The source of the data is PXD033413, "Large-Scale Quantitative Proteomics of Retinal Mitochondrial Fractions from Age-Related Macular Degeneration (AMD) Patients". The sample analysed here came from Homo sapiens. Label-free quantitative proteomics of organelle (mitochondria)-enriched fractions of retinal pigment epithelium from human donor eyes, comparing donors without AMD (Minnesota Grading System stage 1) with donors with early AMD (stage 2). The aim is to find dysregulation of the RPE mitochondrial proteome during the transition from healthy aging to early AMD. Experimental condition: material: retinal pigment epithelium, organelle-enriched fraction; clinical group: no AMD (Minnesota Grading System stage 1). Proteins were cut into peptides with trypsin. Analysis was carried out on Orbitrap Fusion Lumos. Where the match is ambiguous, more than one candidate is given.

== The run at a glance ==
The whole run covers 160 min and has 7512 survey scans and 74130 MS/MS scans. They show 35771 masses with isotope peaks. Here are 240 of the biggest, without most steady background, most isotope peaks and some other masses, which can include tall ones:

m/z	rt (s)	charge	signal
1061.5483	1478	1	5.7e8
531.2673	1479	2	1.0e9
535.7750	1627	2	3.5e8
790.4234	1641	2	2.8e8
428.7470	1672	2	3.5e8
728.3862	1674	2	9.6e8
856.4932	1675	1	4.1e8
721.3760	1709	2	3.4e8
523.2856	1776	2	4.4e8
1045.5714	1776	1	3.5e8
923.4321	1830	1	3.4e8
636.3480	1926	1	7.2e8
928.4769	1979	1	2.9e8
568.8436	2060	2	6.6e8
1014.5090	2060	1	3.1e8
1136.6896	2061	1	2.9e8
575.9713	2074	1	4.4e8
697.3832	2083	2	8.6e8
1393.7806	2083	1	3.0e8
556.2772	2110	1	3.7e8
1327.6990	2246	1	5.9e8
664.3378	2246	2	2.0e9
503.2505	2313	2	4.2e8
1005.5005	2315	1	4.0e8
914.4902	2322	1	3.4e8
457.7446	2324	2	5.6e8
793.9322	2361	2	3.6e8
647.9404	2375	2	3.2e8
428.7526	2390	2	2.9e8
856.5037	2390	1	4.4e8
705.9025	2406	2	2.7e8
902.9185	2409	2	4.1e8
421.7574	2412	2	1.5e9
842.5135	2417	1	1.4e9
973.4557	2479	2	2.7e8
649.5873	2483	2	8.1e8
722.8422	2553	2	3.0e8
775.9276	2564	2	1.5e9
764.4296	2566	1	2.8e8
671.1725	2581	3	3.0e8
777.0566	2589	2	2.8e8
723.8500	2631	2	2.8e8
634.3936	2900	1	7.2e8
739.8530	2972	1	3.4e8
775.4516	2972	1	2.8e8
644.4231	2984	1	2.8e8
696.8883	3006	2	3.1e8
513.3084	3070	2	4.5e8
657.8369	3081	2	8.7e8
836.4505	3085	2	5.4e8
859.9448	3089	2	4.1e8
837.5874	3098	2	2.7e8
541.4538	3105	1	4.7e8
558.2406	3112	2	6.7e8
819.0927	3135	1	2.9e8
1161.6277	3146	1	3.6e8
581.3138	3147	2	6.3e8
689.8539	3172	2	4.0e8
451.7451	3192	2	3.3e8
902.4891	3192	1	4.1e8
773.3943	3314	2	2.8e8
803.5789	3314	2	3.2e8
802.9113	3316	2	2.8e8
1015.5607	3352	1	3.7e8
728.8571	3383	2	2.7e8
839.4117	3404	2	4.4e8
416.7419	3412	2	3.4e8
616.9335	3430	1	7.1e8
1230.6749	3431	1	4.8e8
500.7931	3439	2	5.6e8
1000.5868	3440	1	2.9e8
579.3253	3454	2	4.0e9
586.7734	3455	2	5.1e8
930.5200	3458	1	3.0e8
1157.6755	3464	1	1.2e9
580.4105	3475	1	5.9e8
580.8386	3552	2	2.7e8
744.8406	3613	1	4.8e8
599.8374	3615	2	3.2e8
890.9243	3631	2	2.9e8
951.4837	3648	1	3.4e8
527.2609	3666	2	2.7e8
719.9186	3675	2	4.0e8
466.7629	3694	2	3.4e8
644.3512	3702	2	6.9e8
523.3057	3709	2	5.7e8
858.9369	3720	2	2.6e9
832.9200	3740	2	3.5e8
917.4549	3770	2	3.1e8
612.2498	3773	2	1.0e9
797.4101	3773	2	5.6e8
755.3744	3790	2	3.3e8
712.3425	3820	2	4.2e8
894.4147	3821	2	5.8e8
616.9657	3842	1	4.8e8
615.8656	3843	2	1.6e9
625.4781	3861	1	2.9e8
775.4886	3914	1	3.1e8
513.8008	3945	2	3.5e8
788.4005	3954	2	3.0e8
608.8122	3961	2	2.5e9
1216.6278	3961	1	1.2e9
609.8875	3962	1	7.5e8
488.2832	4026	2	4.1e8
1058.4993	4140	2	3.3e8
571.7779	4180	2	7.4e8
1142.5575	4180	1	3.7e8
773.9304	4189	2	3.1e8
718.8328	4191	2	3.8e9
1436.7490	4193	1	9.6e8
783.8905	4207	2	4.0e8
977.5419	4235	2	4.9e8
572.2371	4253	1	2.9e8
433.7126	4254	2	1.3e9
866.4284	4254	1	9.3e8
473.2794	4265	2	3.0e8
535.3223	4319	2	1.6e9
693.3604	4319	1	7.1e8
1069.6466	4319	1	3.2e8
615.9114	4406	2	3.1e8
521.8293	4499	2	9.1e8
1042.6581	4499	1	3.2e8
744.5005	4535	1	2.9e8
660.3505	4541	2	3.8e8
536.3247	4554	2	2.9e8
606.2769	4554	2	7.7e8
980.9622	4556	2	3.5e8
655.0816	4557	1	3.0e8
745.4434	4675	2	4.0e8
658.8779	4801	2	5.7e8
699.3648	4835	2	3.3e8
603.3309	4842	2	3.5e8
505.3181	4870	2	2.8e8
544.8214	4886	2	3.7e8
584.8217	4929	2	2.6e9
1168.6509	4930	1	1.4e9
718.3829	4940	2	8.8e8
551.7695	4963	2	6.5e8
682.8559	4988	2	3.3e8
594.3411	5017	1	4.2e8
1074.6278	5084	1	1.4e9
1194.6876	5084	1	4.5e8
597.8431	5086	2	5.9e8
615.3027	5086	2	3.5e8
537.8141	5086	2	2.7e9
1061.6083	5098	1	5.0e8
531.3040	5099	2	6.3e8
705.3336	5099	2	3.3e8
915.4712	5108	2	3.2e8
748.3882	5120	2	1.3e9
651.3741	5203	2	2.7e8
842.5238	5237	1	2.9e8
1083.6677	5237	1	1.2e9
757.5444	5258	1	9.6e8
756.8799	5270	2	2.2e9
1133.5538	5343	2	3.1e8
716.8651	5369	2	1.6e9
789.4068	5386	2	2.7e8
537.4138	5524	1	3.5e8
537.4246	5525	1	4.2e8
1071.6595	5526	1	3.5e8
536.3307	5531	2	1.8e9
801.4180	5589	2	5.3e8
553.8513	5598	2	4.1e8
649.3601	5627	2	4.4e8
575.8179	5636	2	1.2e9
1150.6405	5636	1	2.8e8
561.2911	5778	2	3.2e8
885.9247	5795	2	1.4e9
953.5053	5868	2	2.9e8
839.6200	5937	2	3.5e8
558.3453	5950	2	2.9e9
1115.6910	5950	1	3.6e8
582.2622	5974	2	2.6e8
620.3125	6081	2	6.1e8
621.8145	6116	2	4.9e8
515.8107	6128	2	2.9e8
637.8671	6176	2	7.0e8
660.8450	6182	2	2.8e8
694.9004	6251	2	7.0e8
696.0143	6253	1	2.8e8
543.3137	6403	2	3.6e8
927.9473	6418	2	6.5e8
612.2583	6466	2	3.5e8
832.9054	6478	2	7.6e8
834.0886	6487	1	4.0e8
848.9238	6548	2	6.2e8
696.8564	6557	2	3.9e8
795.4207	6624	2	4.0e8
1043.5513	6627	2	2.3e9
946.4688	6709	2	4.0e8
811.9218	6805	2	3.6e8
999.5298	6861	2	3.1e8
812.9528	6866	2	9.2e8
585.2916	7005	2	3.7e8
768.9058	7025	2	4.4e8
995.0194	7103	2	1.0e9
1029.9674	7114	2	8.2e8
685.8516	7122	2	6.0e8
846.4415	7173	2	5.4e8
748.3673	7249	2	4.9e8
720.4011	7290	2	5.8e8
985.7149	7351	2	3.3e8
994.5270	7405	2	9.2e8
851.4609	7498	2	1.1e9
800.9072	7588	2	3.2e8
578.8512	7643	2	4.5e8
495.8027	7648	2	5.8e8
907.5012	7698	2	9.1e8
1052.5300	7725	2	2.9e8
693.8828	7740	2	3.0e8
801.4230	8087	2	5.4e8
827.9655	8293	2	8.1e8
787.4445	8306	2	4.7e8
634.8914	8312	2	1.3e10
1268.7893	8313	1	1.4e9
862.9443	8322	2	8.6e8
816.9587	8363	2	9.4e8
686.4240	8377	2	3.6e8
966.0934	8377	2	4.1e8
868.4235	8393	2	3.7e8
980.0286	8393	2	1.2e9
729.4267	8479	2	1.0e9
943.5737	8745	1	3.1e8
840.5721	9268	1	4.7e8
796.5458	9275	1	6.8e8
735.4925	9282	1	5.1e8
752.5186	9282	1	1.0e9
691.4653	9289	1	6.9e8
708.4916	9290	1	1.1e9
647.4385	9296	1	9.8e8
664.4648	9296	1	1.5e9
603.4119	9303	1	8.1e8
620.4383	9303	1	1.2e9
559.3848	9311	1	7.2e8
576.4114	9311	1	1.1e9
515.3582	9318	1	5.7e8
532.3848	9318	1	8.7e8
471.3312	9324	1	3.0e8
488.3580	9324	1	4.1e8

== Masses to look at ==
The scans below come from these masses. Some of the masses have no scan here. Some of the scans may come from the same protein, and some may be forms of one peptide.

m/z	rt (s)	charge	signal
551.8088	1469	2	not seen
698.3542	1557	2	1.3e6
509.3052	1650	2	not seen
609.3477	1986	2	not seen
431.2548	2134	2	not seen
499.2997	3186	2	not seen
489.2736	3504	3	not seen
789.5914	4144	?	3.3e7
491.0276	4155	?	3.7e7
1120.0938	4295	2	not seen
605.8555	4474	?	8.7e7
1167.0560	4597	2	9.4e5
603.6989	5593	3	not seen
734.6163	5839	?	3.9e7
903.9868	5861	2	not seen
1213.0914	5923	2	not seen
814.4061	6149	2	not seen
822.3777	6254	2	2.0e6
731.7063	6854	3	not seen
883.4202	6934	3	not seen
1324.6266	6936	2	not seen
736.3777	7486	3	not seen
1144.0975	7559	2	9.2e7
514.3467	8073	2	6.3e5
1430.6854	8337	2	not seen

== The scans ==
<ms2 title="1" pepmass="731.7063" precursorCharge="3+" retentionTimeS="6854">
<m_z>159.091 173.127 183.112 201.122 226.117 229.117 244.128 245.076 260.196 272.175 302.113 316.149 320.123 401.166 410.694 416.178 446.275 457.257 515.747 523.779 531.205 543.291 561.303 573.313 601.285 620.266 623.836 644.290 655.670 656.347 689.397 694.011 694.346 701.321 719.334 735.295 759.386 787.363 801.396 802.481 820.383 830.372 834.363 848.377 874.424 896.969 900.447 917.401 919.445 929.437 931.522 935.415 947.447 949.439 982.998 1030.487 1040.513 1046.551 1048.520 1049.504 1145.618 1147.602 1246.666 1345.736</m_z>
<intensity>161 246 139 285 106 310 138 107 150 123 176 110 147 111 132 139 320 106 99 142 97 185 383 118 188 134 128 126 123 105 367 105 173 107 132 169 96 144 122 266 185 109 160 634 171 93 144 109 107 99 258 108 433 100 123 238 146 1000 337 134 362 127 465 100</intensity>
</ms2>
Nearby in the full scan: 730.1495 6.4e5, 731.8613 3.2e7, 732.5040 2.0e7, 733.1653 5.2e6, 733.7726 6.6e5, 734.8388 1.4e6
Plausible peptides:
* IDGDKDGFVTVDELKDWIK (0.99)
Source protein: Calumenin (CALU, O43852)
Peak assignments: y2+ 260.196, y3+ 446.275, y4+ 561.303, y5+ 689.397, y6+ 802.481, y7+ 931.522, y8+ 1046.551, y8++ 523.779, y9+ 1145.618, y9++ 573.313, y10+ 1246.666, y10++ 623.836, y11+ 1345.736, y15++ 896.969, y17++ 982.998, y17+++ 655.670, y18++ 1040.513, y18+++ 694.011, b2+ 229.117, b4+ 401.166, b6+ 644.290, b8+ 848.377, b9+ 947.447, b16++ 874.424, y4-H2O+ 543.291, y7-H2O++ 457.257, b8-H2O+ 830.372, b8-NH3++ 416.178, b9-H2O+ 929.437, b10-H2O+ 1030.487, b10-H2O++ 515.747, a2+ 201.122, a8+ 820.383, a9+ 919.445, internal DK 244.128, internal DE 245.076, internal DW 302.113, internal TVD 316.149, internal DGF 320.123, W immonium 159.091, y18+++ isotope 694.346

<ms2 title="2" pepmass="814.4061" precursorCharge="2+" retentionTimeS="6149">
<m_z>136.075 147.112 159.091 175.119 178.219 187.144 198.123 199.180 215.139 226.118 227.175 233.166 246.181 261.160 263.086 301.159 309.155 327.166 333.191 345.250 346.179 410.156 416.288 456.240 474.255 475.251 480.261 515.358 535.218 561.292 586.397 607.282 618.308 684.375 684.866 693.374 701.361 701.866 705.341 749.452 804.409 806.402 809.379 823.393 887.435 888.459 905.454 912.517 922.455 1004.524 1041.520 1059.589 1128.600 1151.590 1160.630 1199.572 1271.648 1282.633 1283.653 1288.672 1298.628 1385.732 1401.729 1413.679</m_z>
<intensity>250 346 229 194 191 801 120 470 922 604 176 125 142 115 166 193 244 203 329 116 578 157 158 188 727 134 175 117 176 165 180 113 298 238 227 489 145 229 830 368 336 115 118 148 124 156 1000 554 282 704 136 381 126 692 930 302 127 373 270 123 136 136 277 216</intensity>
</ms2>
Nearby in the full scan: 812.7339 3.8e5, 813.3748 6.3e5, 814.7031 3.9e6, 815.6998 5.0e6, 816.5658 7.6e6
Plausible peptides:
* TLMMFVTVSGSPTEK (0.99)
Source protein: LRP chaperone MESD (MESD, Q14696)
Peak assignments: y1+ 147.112, y4+ 474.255, y5+ 561.292, y6+ 618.308, y7+ 705.341, y8+ 804.409, y9+ 905.454, y10+ 1004.524, y11+ 1151.590, y12+ 1282.633, y13+ 1413.679, b2+ 215.139, b3+ 346.179, y4-H2O+ 456.240, a2+ 187.144, internal MM 263.086, internal MMF 410.156

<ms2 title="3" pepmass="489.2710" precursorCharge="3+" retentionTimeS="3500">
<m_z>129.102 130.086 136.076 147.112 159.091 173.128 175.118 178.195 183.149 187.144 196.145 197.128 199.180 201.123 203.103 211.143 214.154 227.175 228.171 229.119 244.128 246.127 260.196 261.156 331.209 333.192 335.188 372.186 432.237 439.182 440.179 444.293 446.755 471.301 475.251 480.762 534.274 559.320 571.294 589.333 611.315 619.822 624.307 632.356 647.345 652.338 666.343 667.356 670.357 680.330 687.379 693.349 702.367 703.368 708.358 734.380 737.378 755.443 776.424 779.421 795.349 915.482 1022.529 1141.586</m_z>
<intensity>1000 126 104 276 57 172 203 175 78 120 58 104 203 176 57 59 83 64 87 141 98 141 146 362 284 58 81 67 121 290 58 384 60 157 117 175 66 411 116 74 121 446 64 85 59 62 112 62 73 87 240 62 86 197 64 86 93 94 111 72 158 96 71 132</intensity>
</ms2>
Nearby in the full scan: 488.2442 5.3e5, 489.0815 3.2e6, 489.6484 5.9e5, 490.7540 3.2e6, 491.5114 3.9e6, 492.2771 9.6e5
Plausible peptides:
* VKPPEDLQDLGVR (0.99)
Source protein: ATP-binding cassette sub-family C member 9 (ABCC9, O60706) (or a close relative)
Peak assignments: y1+ 175.118, y3+ 331.209, y4+ 444.293, y5+ 559.320, y6+ 687.379, y8+ 915.482, y10+ 1141.586, y10++ 571.294, y11++ 619.822, b2+ 228.171, b6+ 666.343, b7+ 779.421, b9+ 1022.529, y6-NH3+ 670.357, y6-H2O++ 335.188, y11-NH3++ 611.315, b2-NH3+ 211.143, internal PPED 439.182

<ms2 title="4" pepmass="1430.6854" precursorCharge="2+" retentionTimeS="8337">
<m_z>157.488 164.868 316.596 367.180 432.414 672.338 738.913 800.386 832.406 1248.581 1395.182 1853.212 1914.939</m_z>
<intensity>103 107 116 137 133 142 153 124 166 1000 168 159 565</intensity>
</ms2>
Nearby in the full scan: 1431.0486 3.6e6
Plausible peptides:
* AVTDAC(cam)SLQPDIDLLPFGDQTEIGER (0.60)
Source protein: ATP-binding cassette sub-family C member 9 (ABCC9, O60706), if the peptide is right
Peak assignments: y7+ 832.406, y11+ 1248.581, y17+ 1914.939, y25++ 1395.182

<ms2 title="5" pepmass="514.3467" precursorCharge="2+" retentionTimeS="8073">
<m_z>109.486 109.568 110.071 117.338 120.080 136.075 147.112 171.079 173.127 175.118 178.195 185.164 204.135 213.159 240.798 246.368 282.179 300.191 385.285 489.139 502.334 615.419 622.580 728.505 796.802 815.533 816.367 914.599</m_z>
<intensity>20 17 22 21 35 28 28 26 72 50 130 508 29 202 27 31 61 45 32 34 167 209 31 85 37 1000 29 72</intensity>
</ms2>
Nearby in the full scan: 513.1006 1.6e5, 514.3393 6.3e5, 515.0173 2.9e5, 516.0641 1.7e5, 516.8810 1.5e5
Plausible peptides:
* LVSLITLLR (0.99)
Source protein: Sorting nexin-14 (SNX14, Q9Y5W7)
Peak assignments: y1+ 175.118, y4+ 502.334, y5+ 615.419, y6+ 728.505, y7+ 815.533, y8+ 914.599, b2+ 213.159, b3+ 300.191, b3-H2O+ 282.179, a2+ 185.164

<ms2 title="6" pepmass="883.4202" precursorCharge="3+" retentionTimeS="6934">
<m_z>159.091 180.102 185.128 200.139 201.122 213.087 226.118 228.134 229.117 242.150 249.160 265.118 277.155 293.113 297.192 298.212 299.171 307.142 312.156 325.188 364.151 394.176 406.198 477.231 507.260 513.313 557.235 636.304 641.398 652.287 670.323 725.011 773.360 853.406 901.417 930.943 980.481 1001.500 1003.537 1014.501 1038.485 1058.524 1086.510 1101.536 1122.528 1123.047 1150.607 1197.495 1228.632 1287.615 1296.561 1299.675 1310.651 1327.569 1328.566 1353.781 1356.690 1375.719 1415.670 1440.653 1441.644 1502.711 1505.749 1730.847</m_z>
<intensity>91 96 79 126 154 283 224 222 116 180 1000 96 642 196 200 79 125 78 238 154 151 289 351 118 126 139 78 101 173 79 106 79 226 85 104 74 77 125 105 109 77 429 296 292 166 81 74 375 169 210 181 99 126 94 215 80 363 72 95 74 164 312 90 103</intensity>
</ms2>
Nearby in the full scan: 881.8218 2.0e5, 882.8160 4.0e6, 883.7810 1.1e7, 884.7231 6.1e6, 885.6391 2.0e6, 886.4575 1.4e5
Plausible peptides:
* IYEAPDVMNLSQWSLQHEISC(cam)K (0.99)
Source protein: Nucleoporin SEH1 (SEH1L, Q96EE3)
Peak assignments: y2+ 307.142, y3+ 394.176, y4+ 507.260, y5+ 636.304, y6+ 773.360, y7+ 901.417, y8+ 1014.501, y9+ 1101.536, y10+ 1287.615, y11+ 1415.670, y12+ 1502.711, y15++ 930.943, y16++ 980.481, y18++ 1086.510, b2+ 277.155, b3+ 406.198, b4+ 477.231, a2+ 249.160, internal NL-CO 200.139, internal LS 201.122, internal PD 213.087, internal NL 228.134, internal LQ 242.150, internal YE-CO 265.118, internal YE 293.113, internal PDV 312.156, internal YEA 364.151, internal PDVMN 557.235, internal PDVMNL 670.323, W immonium 159.091

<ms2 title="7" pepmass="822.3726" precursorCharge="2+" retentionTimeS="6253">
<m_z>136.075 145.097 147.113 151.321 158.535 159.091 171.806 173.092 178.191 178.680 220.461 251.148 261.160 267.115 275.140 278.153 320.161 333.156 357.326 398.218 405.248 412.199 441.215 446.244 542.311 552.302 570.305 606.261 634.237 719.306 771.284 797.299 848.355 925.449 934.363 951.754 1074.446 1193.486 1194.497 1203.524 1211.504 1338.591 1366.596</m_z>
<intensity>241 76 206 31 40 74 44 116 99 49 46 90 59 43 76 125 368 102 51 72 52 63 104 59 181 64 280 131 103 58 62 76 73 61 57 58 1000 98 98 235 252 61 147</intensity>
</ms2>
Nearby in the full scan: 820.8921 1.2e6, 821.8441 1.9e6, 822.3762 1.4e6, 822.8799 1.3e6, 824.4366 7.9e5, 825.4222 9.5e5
Plausible peptides:
* TAFLHPEEYDYMK (0.99)
Source protein: Calumenin (CALU, O43852)
Peak assignments: y1+ 147.113, y2+ 278.153, y3+ 441.215, y5+ 719.306, y6+ 848.355, y8+ 1074.446, y9+ 1211.504, y9++ 606.261, b2+ 173.092, b3+ 320.161, b5+ 570.305, b8+ 925.449, b10+ 1203.524, b11+ 1366.596, y9-H2O+ 1193.486, a2+ 145.097, a5+ 542.311, internal LH 251.148, internal FL 261.160, internal FLH 398.218, internal PEEYD 634.237, internal PEEYDY 797.299, Y immonium 136.075, y9-H2O+ isotope 1194.497

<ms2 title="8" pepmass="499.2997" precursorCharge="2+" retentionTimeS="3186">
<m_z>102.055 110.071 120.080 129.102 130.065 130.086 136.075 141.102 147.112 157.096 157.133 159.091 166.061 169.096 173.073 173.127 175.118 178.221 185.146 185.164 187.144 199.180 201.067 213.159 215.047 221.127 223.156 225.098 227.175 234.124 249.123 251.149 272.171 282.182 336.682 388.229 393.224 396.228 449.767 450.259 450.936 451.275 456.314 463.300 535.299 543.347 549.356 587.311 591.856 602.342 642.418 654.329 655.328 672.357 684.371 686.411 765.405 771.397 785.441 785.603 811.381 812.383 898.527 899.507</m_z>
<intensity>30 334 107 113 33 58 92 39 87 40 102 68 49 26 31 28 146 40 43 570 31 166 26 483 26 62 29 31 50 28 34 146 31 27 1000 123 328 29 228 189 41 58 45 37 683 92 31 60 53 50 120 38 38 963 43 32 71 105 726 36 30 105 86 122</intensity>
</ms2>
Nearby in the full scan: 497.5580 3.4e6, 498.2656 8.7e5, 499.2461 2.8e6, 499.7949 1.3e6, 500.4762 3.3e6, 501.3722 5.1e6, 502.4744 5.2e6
Plausible peptides:
* VLIHFNVR (0.99)
Source protein: Pleckstrin homology domain-containing family B member 1 (PLEKHB1, Q9UF11)
Peak assignments: y1+ 175.118, y3+ 388.229, y4+ 535.299, y5+ 672.357, y5++ 336.682, y6+ 785.441, y6++ 393.224, y7+ 898.527, y7++ 449.767, b2+ 213.159, b4+ 463.300, y5-NH3+ 655.328, a2+ 185.164, internal LI-CO 199.180, internal IH-CO 223.156, internal LI 227.175, internal IH 251.149, H immonium 110.071, F immonium 120.080

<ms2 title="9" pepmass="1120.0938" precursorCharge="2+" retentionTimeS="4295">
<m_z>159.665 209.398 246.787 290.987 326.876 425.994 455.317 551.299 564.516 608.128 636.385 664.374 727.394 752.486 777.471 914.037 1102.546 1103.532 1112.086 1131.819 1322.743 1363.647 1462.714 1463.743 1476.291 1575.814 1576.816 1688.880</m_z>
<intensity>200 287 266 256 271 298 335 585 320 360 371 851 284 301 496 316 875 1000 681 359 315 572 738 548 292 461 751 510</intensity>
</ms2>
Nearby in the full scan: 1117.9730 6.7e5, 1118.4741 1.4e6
Plausible peptides:
* IGGSVHLIVNNQLGYTTPAER (0.60)
Source protein: 2-oxoadipate dehydrogenase complex component E1 (DHTKD1, Q96HY7), if the peptide is right
Peak assignments: y12+ 1363.647, y13+ 1462.714, y14+ 1575.814, y15+ 1688.880, b6+ 551.299, b7+ 664.374, b8+ 777.471, y14+ isotope 1576.816

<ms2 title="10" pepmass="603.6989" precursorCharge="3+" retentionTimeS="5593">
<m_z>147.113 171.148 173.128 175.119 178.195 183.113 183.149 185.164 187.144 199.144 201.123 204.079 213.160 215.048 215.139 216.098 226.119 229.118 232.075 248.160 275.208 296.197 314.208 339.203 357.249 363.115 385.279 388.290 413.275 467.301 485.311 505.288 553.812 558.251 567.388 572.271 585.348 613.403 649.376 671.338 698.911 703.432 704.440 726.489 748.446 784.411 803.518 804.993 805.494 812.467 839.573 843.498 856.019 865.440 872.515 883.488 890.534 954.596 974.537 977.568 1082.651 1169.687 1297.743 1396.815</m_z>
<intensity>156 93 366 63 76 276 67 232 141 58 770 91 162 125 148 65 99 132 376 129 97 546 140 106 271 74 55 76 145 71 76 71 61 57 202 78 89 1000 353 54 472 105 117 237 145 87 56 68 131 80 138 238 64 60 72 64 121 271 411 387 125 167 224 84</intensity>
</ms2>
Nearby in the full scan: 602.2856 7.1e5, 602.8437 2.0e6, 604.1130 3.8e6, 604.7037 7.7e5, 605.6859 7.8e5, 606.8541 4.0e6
Plausible peptides:
* VTLVVGASQDIIPQLKK (0.99)
Source protein: Catechol O-methyltransferase (COMT, P21964)
Peak assignments: y1+ 147.113, y2+ 275.208, y3+ 388.290, y5+ 613.403, y6+ 726.489, y7+ 839.573, y8+ 954.596, y9+ 1082.651, y10+ 1169.687, y10++ 585.348, y12+ 1297.743, y12++ 649.376, y13+ 1396.815, y13++ 698.911, y14++ 748.446, y15++ 804.993, b2+ 201.123, b3+ 314.208, b4+ 413.275, b2-H2O+ 183.113, b3-H2O+ 296.197, a2+ 173.128, a4+ 385.279, internal VV-CO 171.148, internal LV-CO 185.164, internal TL-CO 187.144, internal VV 199.144, internal LV 213.160, internal TL 215.139, internal SQ 216.098, internal PQ 226.119, internal DI 229.118, internal IPQ 339.203, internal PQLK 467.301, y15++ isotope 805.494

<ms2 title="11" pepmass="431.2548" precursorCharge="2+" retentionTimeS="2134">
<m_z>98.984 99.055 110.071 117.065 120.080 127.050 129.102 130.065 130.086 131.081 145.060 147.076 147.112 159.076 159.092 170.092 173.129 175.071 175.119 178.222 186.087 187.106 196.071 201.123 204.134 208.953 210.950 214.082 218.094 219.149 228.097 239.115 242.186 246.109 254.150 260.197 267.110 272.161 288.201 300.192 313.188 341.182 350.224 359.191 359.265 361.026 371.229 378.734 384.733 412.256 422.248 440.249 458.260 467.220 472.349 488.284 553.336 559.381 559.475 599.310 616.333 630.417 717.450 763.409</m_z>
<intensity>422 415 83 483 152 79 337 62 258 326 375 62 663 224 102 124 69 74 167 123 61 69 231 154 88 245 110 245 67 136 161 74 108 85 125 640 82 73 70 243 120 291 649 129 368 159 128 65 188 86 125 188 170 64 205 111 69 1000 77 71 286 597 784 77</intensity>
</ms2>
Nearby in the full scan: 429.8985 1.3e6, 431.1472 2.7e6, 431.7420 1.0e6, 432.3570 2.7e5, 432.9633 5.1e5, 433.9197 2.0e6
Plausible peptides:
* GSSASLVLK (0.99)
Source protein: Solute carrier family 25 member 3 (SLC25A3, Q00325)
Peak assignments: y1+ 147.112, y2+ 260.197, y3+ 359.265, y4+ 472.349, y5+ 559.381, y6+ 630.417, y7+ 717.450, b2+ 145.060, y1-H2O+ 129.102, y1-NH3+ 130.086, y2-H2O+ 242.186, y7-H2O++ 350.224, b2-H2O+ 127.050, b3-H2O+ 214.082, a2+ 117.065, precursor-H2O++ 422.248, internal SA-CO 131.081, internal SS-CO 147.076, internal SA 159.076, internal SL-CO 173.129, internal SS 175.071, internal SL 201.123, internal SSA-H2O 228.097, internal SSA 246.109, internal ASL-H2O 254.150, internal ASL 272.161, internal SLV 300.192, internal SASL 359.191, internal ASLV 371.229

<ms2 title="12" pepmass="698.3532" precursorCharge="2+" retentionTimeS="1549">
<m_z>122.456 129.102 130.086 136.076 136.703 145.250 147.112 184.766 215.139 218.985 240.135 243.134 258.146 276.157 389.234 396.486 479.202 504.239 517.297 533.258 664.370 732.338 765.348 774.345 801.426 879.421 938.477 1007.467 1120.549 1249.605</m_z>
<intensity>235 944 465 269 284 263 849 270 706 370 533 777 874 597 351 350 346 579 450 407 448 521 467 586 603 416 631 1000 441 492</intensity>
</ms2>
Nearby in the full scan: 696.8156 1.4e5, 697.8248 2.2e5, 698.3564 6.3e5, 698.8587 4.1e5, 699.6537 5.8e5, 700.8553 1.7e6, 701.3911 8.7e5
Plausible peptides:
* LESQHHFQIEK (0.99)
Source protein: Threonine synthase-like 1 (THNSL1, Q8IYQ7)
Peak assignments: y1+ 147.112, y2+ 276.157, y3+ 389.234, y4+ 517.297, y5+ 664.370, y6+ 801.426, y7+ 938.477, b2+ 243.134, b6+ 732.338, b7+ 879.421, b8+ 1007.467, b8++ 504.239, b9+ 1120.549, b10+ 1249.605, y1-H2O+ 129.102, y1-NH3+ 130.086, y2-H2O+ 258.146, a2+ 215.139

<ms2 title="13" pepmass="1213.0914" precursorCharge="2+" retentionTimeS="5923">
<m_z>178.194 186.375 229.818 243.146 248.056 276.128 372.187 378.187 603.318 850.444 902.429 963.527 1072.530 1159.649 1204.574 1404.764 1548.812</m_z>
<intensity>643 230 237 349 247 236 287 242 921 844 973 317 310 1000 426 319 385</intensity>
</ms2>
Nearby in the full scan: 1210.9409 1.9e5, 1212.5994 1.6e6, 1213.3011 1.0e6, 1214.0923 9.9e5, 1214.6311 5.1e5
Plausible peptides:
* VTAGGPC(cam)SFGSGSTPVIGGNTFNLK (0.60)
Source protein: Protein jagged-1 (JAG1, P78504), if the peptide is right
Peak assignments: y8+ 850.444, y9+ 963.527, y11+ 1159.649, y14+ 1404.764, y16+ 1548.812, precursor-NH3++ 1204.574

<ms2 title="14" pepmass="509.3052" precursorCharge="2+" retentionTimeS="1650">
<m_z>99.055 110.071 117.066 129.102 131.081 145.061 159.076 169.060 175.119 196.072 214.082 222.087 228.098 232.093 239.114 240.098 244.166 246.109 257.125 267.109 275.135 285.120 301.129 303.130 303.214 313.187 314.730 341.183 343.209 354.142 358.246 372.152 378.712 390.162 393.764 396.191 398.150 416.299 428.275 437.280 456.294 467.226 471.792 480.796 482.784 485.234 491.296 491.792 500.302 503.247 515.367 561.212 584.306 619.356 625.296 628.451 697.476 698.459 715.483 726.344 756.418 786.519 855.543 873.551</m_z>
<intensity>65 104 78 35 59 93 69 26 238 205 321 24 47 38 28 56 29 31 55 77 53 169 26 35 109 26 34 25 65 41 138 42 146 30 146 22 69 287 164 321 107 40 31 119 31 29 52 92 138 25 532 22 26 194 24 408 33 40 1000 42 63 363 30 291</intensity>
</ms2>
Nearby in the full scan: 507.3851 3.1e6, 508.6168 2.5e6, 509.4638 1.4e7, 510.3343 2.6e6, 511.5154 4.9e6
Relative to scan 11, the neutral mass is about 156.10 Da heavier. Shared peaks include that scan's b2+. Shifted by that mass: that scan's y1+ to 303.214 (y2+ here), y2+ to 416.299 (y3+ here), y3+ to 515.367 (y4+ here), y4+ to 628.451 (y5+ here), y5+ to 715.483 (y6+ here).
Plausible peptides:
* GSSASLVLKR (0.99)
Source protein: Solute carrier family 25 member 3 (SLC25A3, Q00325)
Peak assignments: y1+ 175.119, y2+ 303.214, y3+ 416.299, y4+ 515.367, y5+ 628.451, y5++ 314.730, y6+ 715.483, y6++ 358.246, y7+ 786.519, y7++ 393.764, y8+ 873.551, y8++ 437.280, y9++ 480.796, b2+ 145.061, b3+ 232.093, b4+ 303.130, b5+ 390.162, b6+ 503.247, y6-H2O+ 697.476, y6-NH3+ 698.459, y8-H2O+ 855.543, y8-H2O++ 428.275, y9-H2O++ 471.792, b3-H2O+ 214.082, b4-H2O+ 285.120, b5-H2O+ 372.152, b6-H2O+ 485.234, b7-H2O+ 584.306, a2+ 117.066, a4+ 275.135, precursor-H2O++ 500.302, internal SA-CO 131.081, internal SA 159.076, internal SSA-H2O 228.098, internal SSA 246.109
Looks chimeric with: MEHYLPAR, 2+, precursor 508.75. Ions: y3+ 343.209, b3+ 398.150, y4+ 456.294, b4+ 561.212, y5+ 619.356, y6+ 756.418

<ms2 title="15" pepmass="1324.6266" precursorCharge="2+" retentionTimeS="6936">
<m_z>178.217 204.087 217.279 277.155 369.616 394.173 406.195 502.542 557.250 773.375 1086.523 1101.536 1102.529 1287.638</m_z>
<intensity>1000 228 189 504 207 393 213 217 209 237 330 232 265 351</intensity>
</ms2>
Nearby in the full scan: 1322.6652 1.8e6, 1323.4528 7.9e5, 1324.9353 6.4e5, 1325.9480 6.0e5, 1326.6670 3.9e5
The same neutral mass as scan 6, at another charge and at about the same time. Shared peaks include that scan's b2+, b3+, y3+, y6+, y9+, y10+ and y18++.
Plausible peptides:
* IYEAPDVMNLSQWSLQHEISC(cam)K (0.90)
Source protein: Nucleoporin SEH1 (SEH1L, Q96EE3)
Peak assignments: y3+ 394.173, y6+ 773.375, y9+ 1101.536, y10+ 1287.638, y18++ 1086.523, b2+ 277.155, b3+ 406.195

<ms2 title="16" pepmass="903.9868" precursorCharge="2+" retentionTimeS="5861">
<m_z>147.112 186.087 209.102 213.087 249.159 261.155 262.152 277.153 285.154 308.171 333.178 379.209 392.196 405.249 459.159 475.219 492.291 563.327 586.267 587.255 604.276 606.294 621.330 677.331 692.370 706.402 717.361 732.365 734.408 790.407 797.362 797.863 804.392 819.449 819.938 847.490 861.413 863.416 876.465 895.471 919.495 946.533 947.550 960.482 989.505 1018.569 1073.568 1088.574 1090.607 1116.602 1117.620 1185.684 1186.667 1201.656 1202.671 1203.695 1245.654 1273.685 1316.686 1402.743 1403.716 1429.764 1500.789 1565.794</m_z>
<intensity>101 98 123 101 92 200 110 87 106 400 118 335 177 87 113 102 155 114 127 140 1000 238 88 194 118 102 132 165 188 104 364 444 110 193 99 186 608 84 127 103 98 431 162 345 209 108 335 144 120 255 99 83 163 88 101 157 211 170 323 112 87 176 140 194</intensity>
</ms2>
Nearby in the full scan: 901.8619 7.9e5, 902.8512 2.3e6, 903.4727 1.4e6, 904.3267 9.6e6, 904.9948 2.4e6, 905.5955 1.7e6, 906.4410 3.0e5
Plausible peptides:
* KLYESLLVGSLPDMNK (0.99)
Source protein: Glycogen [starch] synthase, muscle (GYS1, P13807)
Peak assignments: y1+ 147.112, y2+ 261.155, y3+ 392.196, y5+ 604.276, y6+ 717.361, y7+ 804.392, y8+ 861.413, y9+ 960.482, y10+ 1073.568, y12+ 1273.685, y13+ 1402.743, y14+ 1565.794, b3+ 405.249, b5+ 621.330, b6+ 734.408, b7+ 847.490, b10+ 1090.607, b11+ 1203.695, y5-H2O+ 586.267, y5-NH3+ 587.255, b11-H2O+ 1185.684, precursor-NH3++ 895.471, internal PD 213.087, internal LY-CO 249.159, internal LY 277.153
Looks chimeric with: VAHALAEGLGVIAC(cam)IGEK, 2+, precursor 904.49. Ions: b3+ 308.171, y3+ 333.178, b4+ 379.209, b5+ 492.291, b6+ 563.327, y5+ 606.294, y6+ 677.331, b7+ 692.370, b10+ 919.495, b11+ 1018.569, y11+ 1116.602, y12+ 1245.654, y13+ 1316.686, y14+ 1429.764

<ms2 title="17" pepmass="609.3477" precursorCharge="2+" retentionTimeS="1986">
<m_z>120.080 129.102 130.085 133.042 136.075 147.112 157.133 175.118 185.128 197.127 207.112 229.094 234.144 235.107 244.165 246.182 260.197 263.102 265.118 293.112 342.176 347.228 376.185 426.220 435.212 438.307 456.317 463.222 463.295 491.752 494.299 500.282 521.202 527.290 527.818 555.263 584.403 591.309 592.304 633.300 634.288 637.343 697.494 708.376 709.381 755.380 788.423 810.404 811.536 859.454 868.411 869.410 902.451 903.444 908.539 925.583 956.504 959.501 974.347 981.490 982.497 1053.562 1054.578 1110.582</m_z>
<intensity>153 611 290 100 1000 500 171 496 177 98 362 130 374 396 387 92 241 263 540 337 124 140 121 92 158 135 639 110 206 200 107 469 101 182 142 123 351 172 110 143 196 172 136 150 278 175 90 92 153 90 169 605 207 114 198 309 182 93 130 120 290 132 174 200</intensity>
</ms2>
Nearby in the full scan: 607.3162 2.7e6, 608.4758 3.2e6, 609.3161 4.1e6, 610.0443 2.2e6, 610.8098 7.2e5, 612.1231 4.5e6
Plausible peptides:
* YENNLKPVLK (0.99)
Source protein: ATP-binding cassette sub-family C member 9 (ABCC9, O60706)
Peak assignments: y1+ 147.112, y2+ 260.197, y4+ 456.317, y5+ 584.403, y6+ 697.494, y7+ 811.536, y8+ 925.583, y8++ 463.295, y9++ 527.818, b2+ 293.112, b4+ 521.202, b5+ 634.288, y1-H2O+ 129.102, y1-NH3+ 130.085, y4-H2O+ 438.307, y8-NH3+ 908.539, b9-H2O+ 1053.562, b9-H2O++ 527.290, a2+ 265.118, internal NNL 342.176, Y immonium 136.075

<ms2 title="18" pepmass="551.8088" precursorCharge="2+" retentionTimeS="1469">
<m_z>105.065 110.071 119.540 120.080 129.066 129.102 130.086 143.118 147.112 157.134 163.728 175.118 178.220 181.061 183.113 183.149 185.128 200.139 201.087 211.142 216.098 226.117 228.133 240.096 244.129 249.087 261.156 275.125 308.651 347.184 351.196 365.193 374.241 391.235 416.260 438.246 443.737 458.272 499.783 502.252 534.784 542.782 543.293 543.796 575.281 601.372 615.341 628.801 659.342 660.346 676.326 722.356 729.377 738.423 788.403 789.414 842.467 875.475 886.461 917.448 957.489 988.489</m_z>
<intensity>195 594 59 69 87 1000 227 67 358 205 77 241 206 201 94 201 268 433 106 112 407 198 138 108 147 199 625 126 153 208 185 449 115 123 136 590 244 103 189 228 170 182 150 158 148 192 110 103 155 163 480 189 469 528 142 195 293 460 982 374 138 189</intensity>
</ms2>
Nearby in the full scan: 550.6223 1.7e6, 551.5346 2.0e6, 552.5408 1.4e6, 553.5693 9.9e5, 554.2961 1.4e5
Plausible peptides:
* NLHHNLLNK (0.99)
Source protein: ATP-binding cassette sub-family C member 9 (ABCC9, O60706)
Peak assignments: y1+ 147.112, y2+ 261.156, y3+ 374.241, y5+ 601.372, y6+ 738.423, y7+ 875.475, y7++ 438.246, b2+ 228.133, b3+ 365.193, b4+ 502.252, b5++ 308.651, b6+ 729.377, b7+ 842.467, y1-H2O+ 129.102, y1-NH3+ 130.086, y2-NH3+ 244.129, b3-H2O+ 347.184, a2+ 200.139, precursor-NH3++ 543.293, internal HH 275.125, H immonium 110.071, precursor-NH3++ isotope 543.796

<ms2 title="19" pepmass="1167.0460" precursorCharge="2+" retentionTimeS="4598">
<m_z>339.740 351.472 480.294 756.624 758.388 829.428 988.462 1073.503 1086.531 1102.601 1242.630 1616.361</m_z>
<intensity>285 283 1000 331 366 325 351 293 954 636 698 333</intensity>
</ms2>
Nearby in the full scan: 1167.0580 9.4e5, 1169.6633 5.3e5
Plausible peptides:
* TSPTQESC(cam)TVGVWAAYDPVHK (0.90)
Source protein: Zinc finger FYVE domain-containing protein 1 (ZFYVE1, Q9HBF4)
Peak assignments: y4+ 480.294, y6+ 758.388, y7+ 829.428, y9+ 1086.531, y11+ 1242.630

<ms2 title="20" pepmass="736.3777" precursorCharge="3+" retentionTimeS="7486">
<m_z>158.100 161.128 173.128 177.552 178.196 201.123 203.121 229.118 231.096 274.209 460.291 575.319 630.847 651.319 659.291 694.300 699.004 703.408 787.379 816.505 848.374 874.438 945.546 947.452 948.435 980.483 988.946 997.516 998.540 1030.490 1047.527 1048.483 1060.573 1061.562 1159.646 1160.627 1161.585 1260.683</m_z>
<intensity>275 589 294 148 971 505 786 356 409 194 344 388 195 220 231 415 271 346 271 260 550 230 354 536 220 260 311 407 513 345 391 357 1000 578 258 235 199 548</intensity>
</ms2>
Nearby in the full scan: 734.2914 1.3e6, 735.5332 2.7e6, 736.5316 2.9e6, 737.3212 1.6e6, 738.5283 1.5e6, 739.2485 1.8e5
Plausible peptides: no peptide assigned

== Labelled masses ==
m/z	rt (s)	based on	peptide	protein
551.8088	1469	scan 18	NLHHNLLNK	ABCC9
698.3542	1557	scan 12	LESQHHFQIEK	THNSL1
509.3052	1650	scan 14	GSSASLVLKR	SLC25A3
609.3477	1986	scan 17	YENNLKPVLK	ABCC9
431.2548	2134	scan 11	GSSASLVLK	SLC25A3
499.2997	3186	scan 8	VLIHFNVR	PLEKHB1
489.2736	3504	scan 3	VKPPEDLQDLGVR	ABCC9 (or a close relative)
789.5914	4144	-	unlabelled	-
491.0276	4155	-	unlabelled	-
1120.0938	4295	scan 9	IGGSVHLIVNNQLGYTTPAER (uncertain)	DHTKD1, if the peptide is right
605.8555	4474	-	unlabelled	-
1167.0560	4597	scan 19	TSPTQESC(cam)TVGVWAAYDPVHK	ZFYVE1
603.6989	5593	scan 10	VTLVVGASQDIIPQLKK	COMT
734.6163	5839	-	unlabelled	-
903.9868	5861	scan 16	KLYESLLVGSLPDMNK	GYS1
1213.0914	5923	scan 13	VTAGGPC(cam)SFGSGSTPVIGGNTFNLK (uncertain)	JAG1, if the peptide is right
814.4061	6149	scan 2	TLMMFVTVSGSPTEK	MESD
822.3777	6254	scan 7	TAFLHPEEYDYMK	CALU
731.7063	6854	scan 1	IDGDKDGFVTVDELKDWIK	CALU
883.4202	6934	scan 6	IYEAPDVMNLSQWSLQHEISC(cam)K	SEH1L
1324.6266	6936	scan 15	IYEAPDVMNLSQWSLQHEISC(cam)K	SEH1L
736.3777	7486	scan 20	unlabelled	-
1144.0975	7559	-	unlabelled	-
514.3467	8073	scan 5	LVSLITLLR	SNX14
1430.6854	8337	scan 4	AVTDAC(cam)SLQPDIDLLPFGDQTEIGER (uncertain)	ABCC9, if the peptide is right

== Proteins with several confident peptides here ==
- Scans 1 and 7: 2 peptides of Calumenin (CALU, O43852). These scans cover residues 80-98 and 177-189 of its 315 residues.
- Scans 3, 17 and 18: 3 peptides of ATP-binding cassette sub-family C member 9 (ABCC9, O60706). These scans cover residues 202-214, 1067-1075 and 1321-1330 of its 1549 residues. 1 of the peptides could also come from a close relative. Scan 4 may belong here too.
- Scans 11 and 14: 2 peptides of Solute carrier family 25 member 3 (SLC25A3, Q00325). These scans cover residues 296-305 of its 362 residues.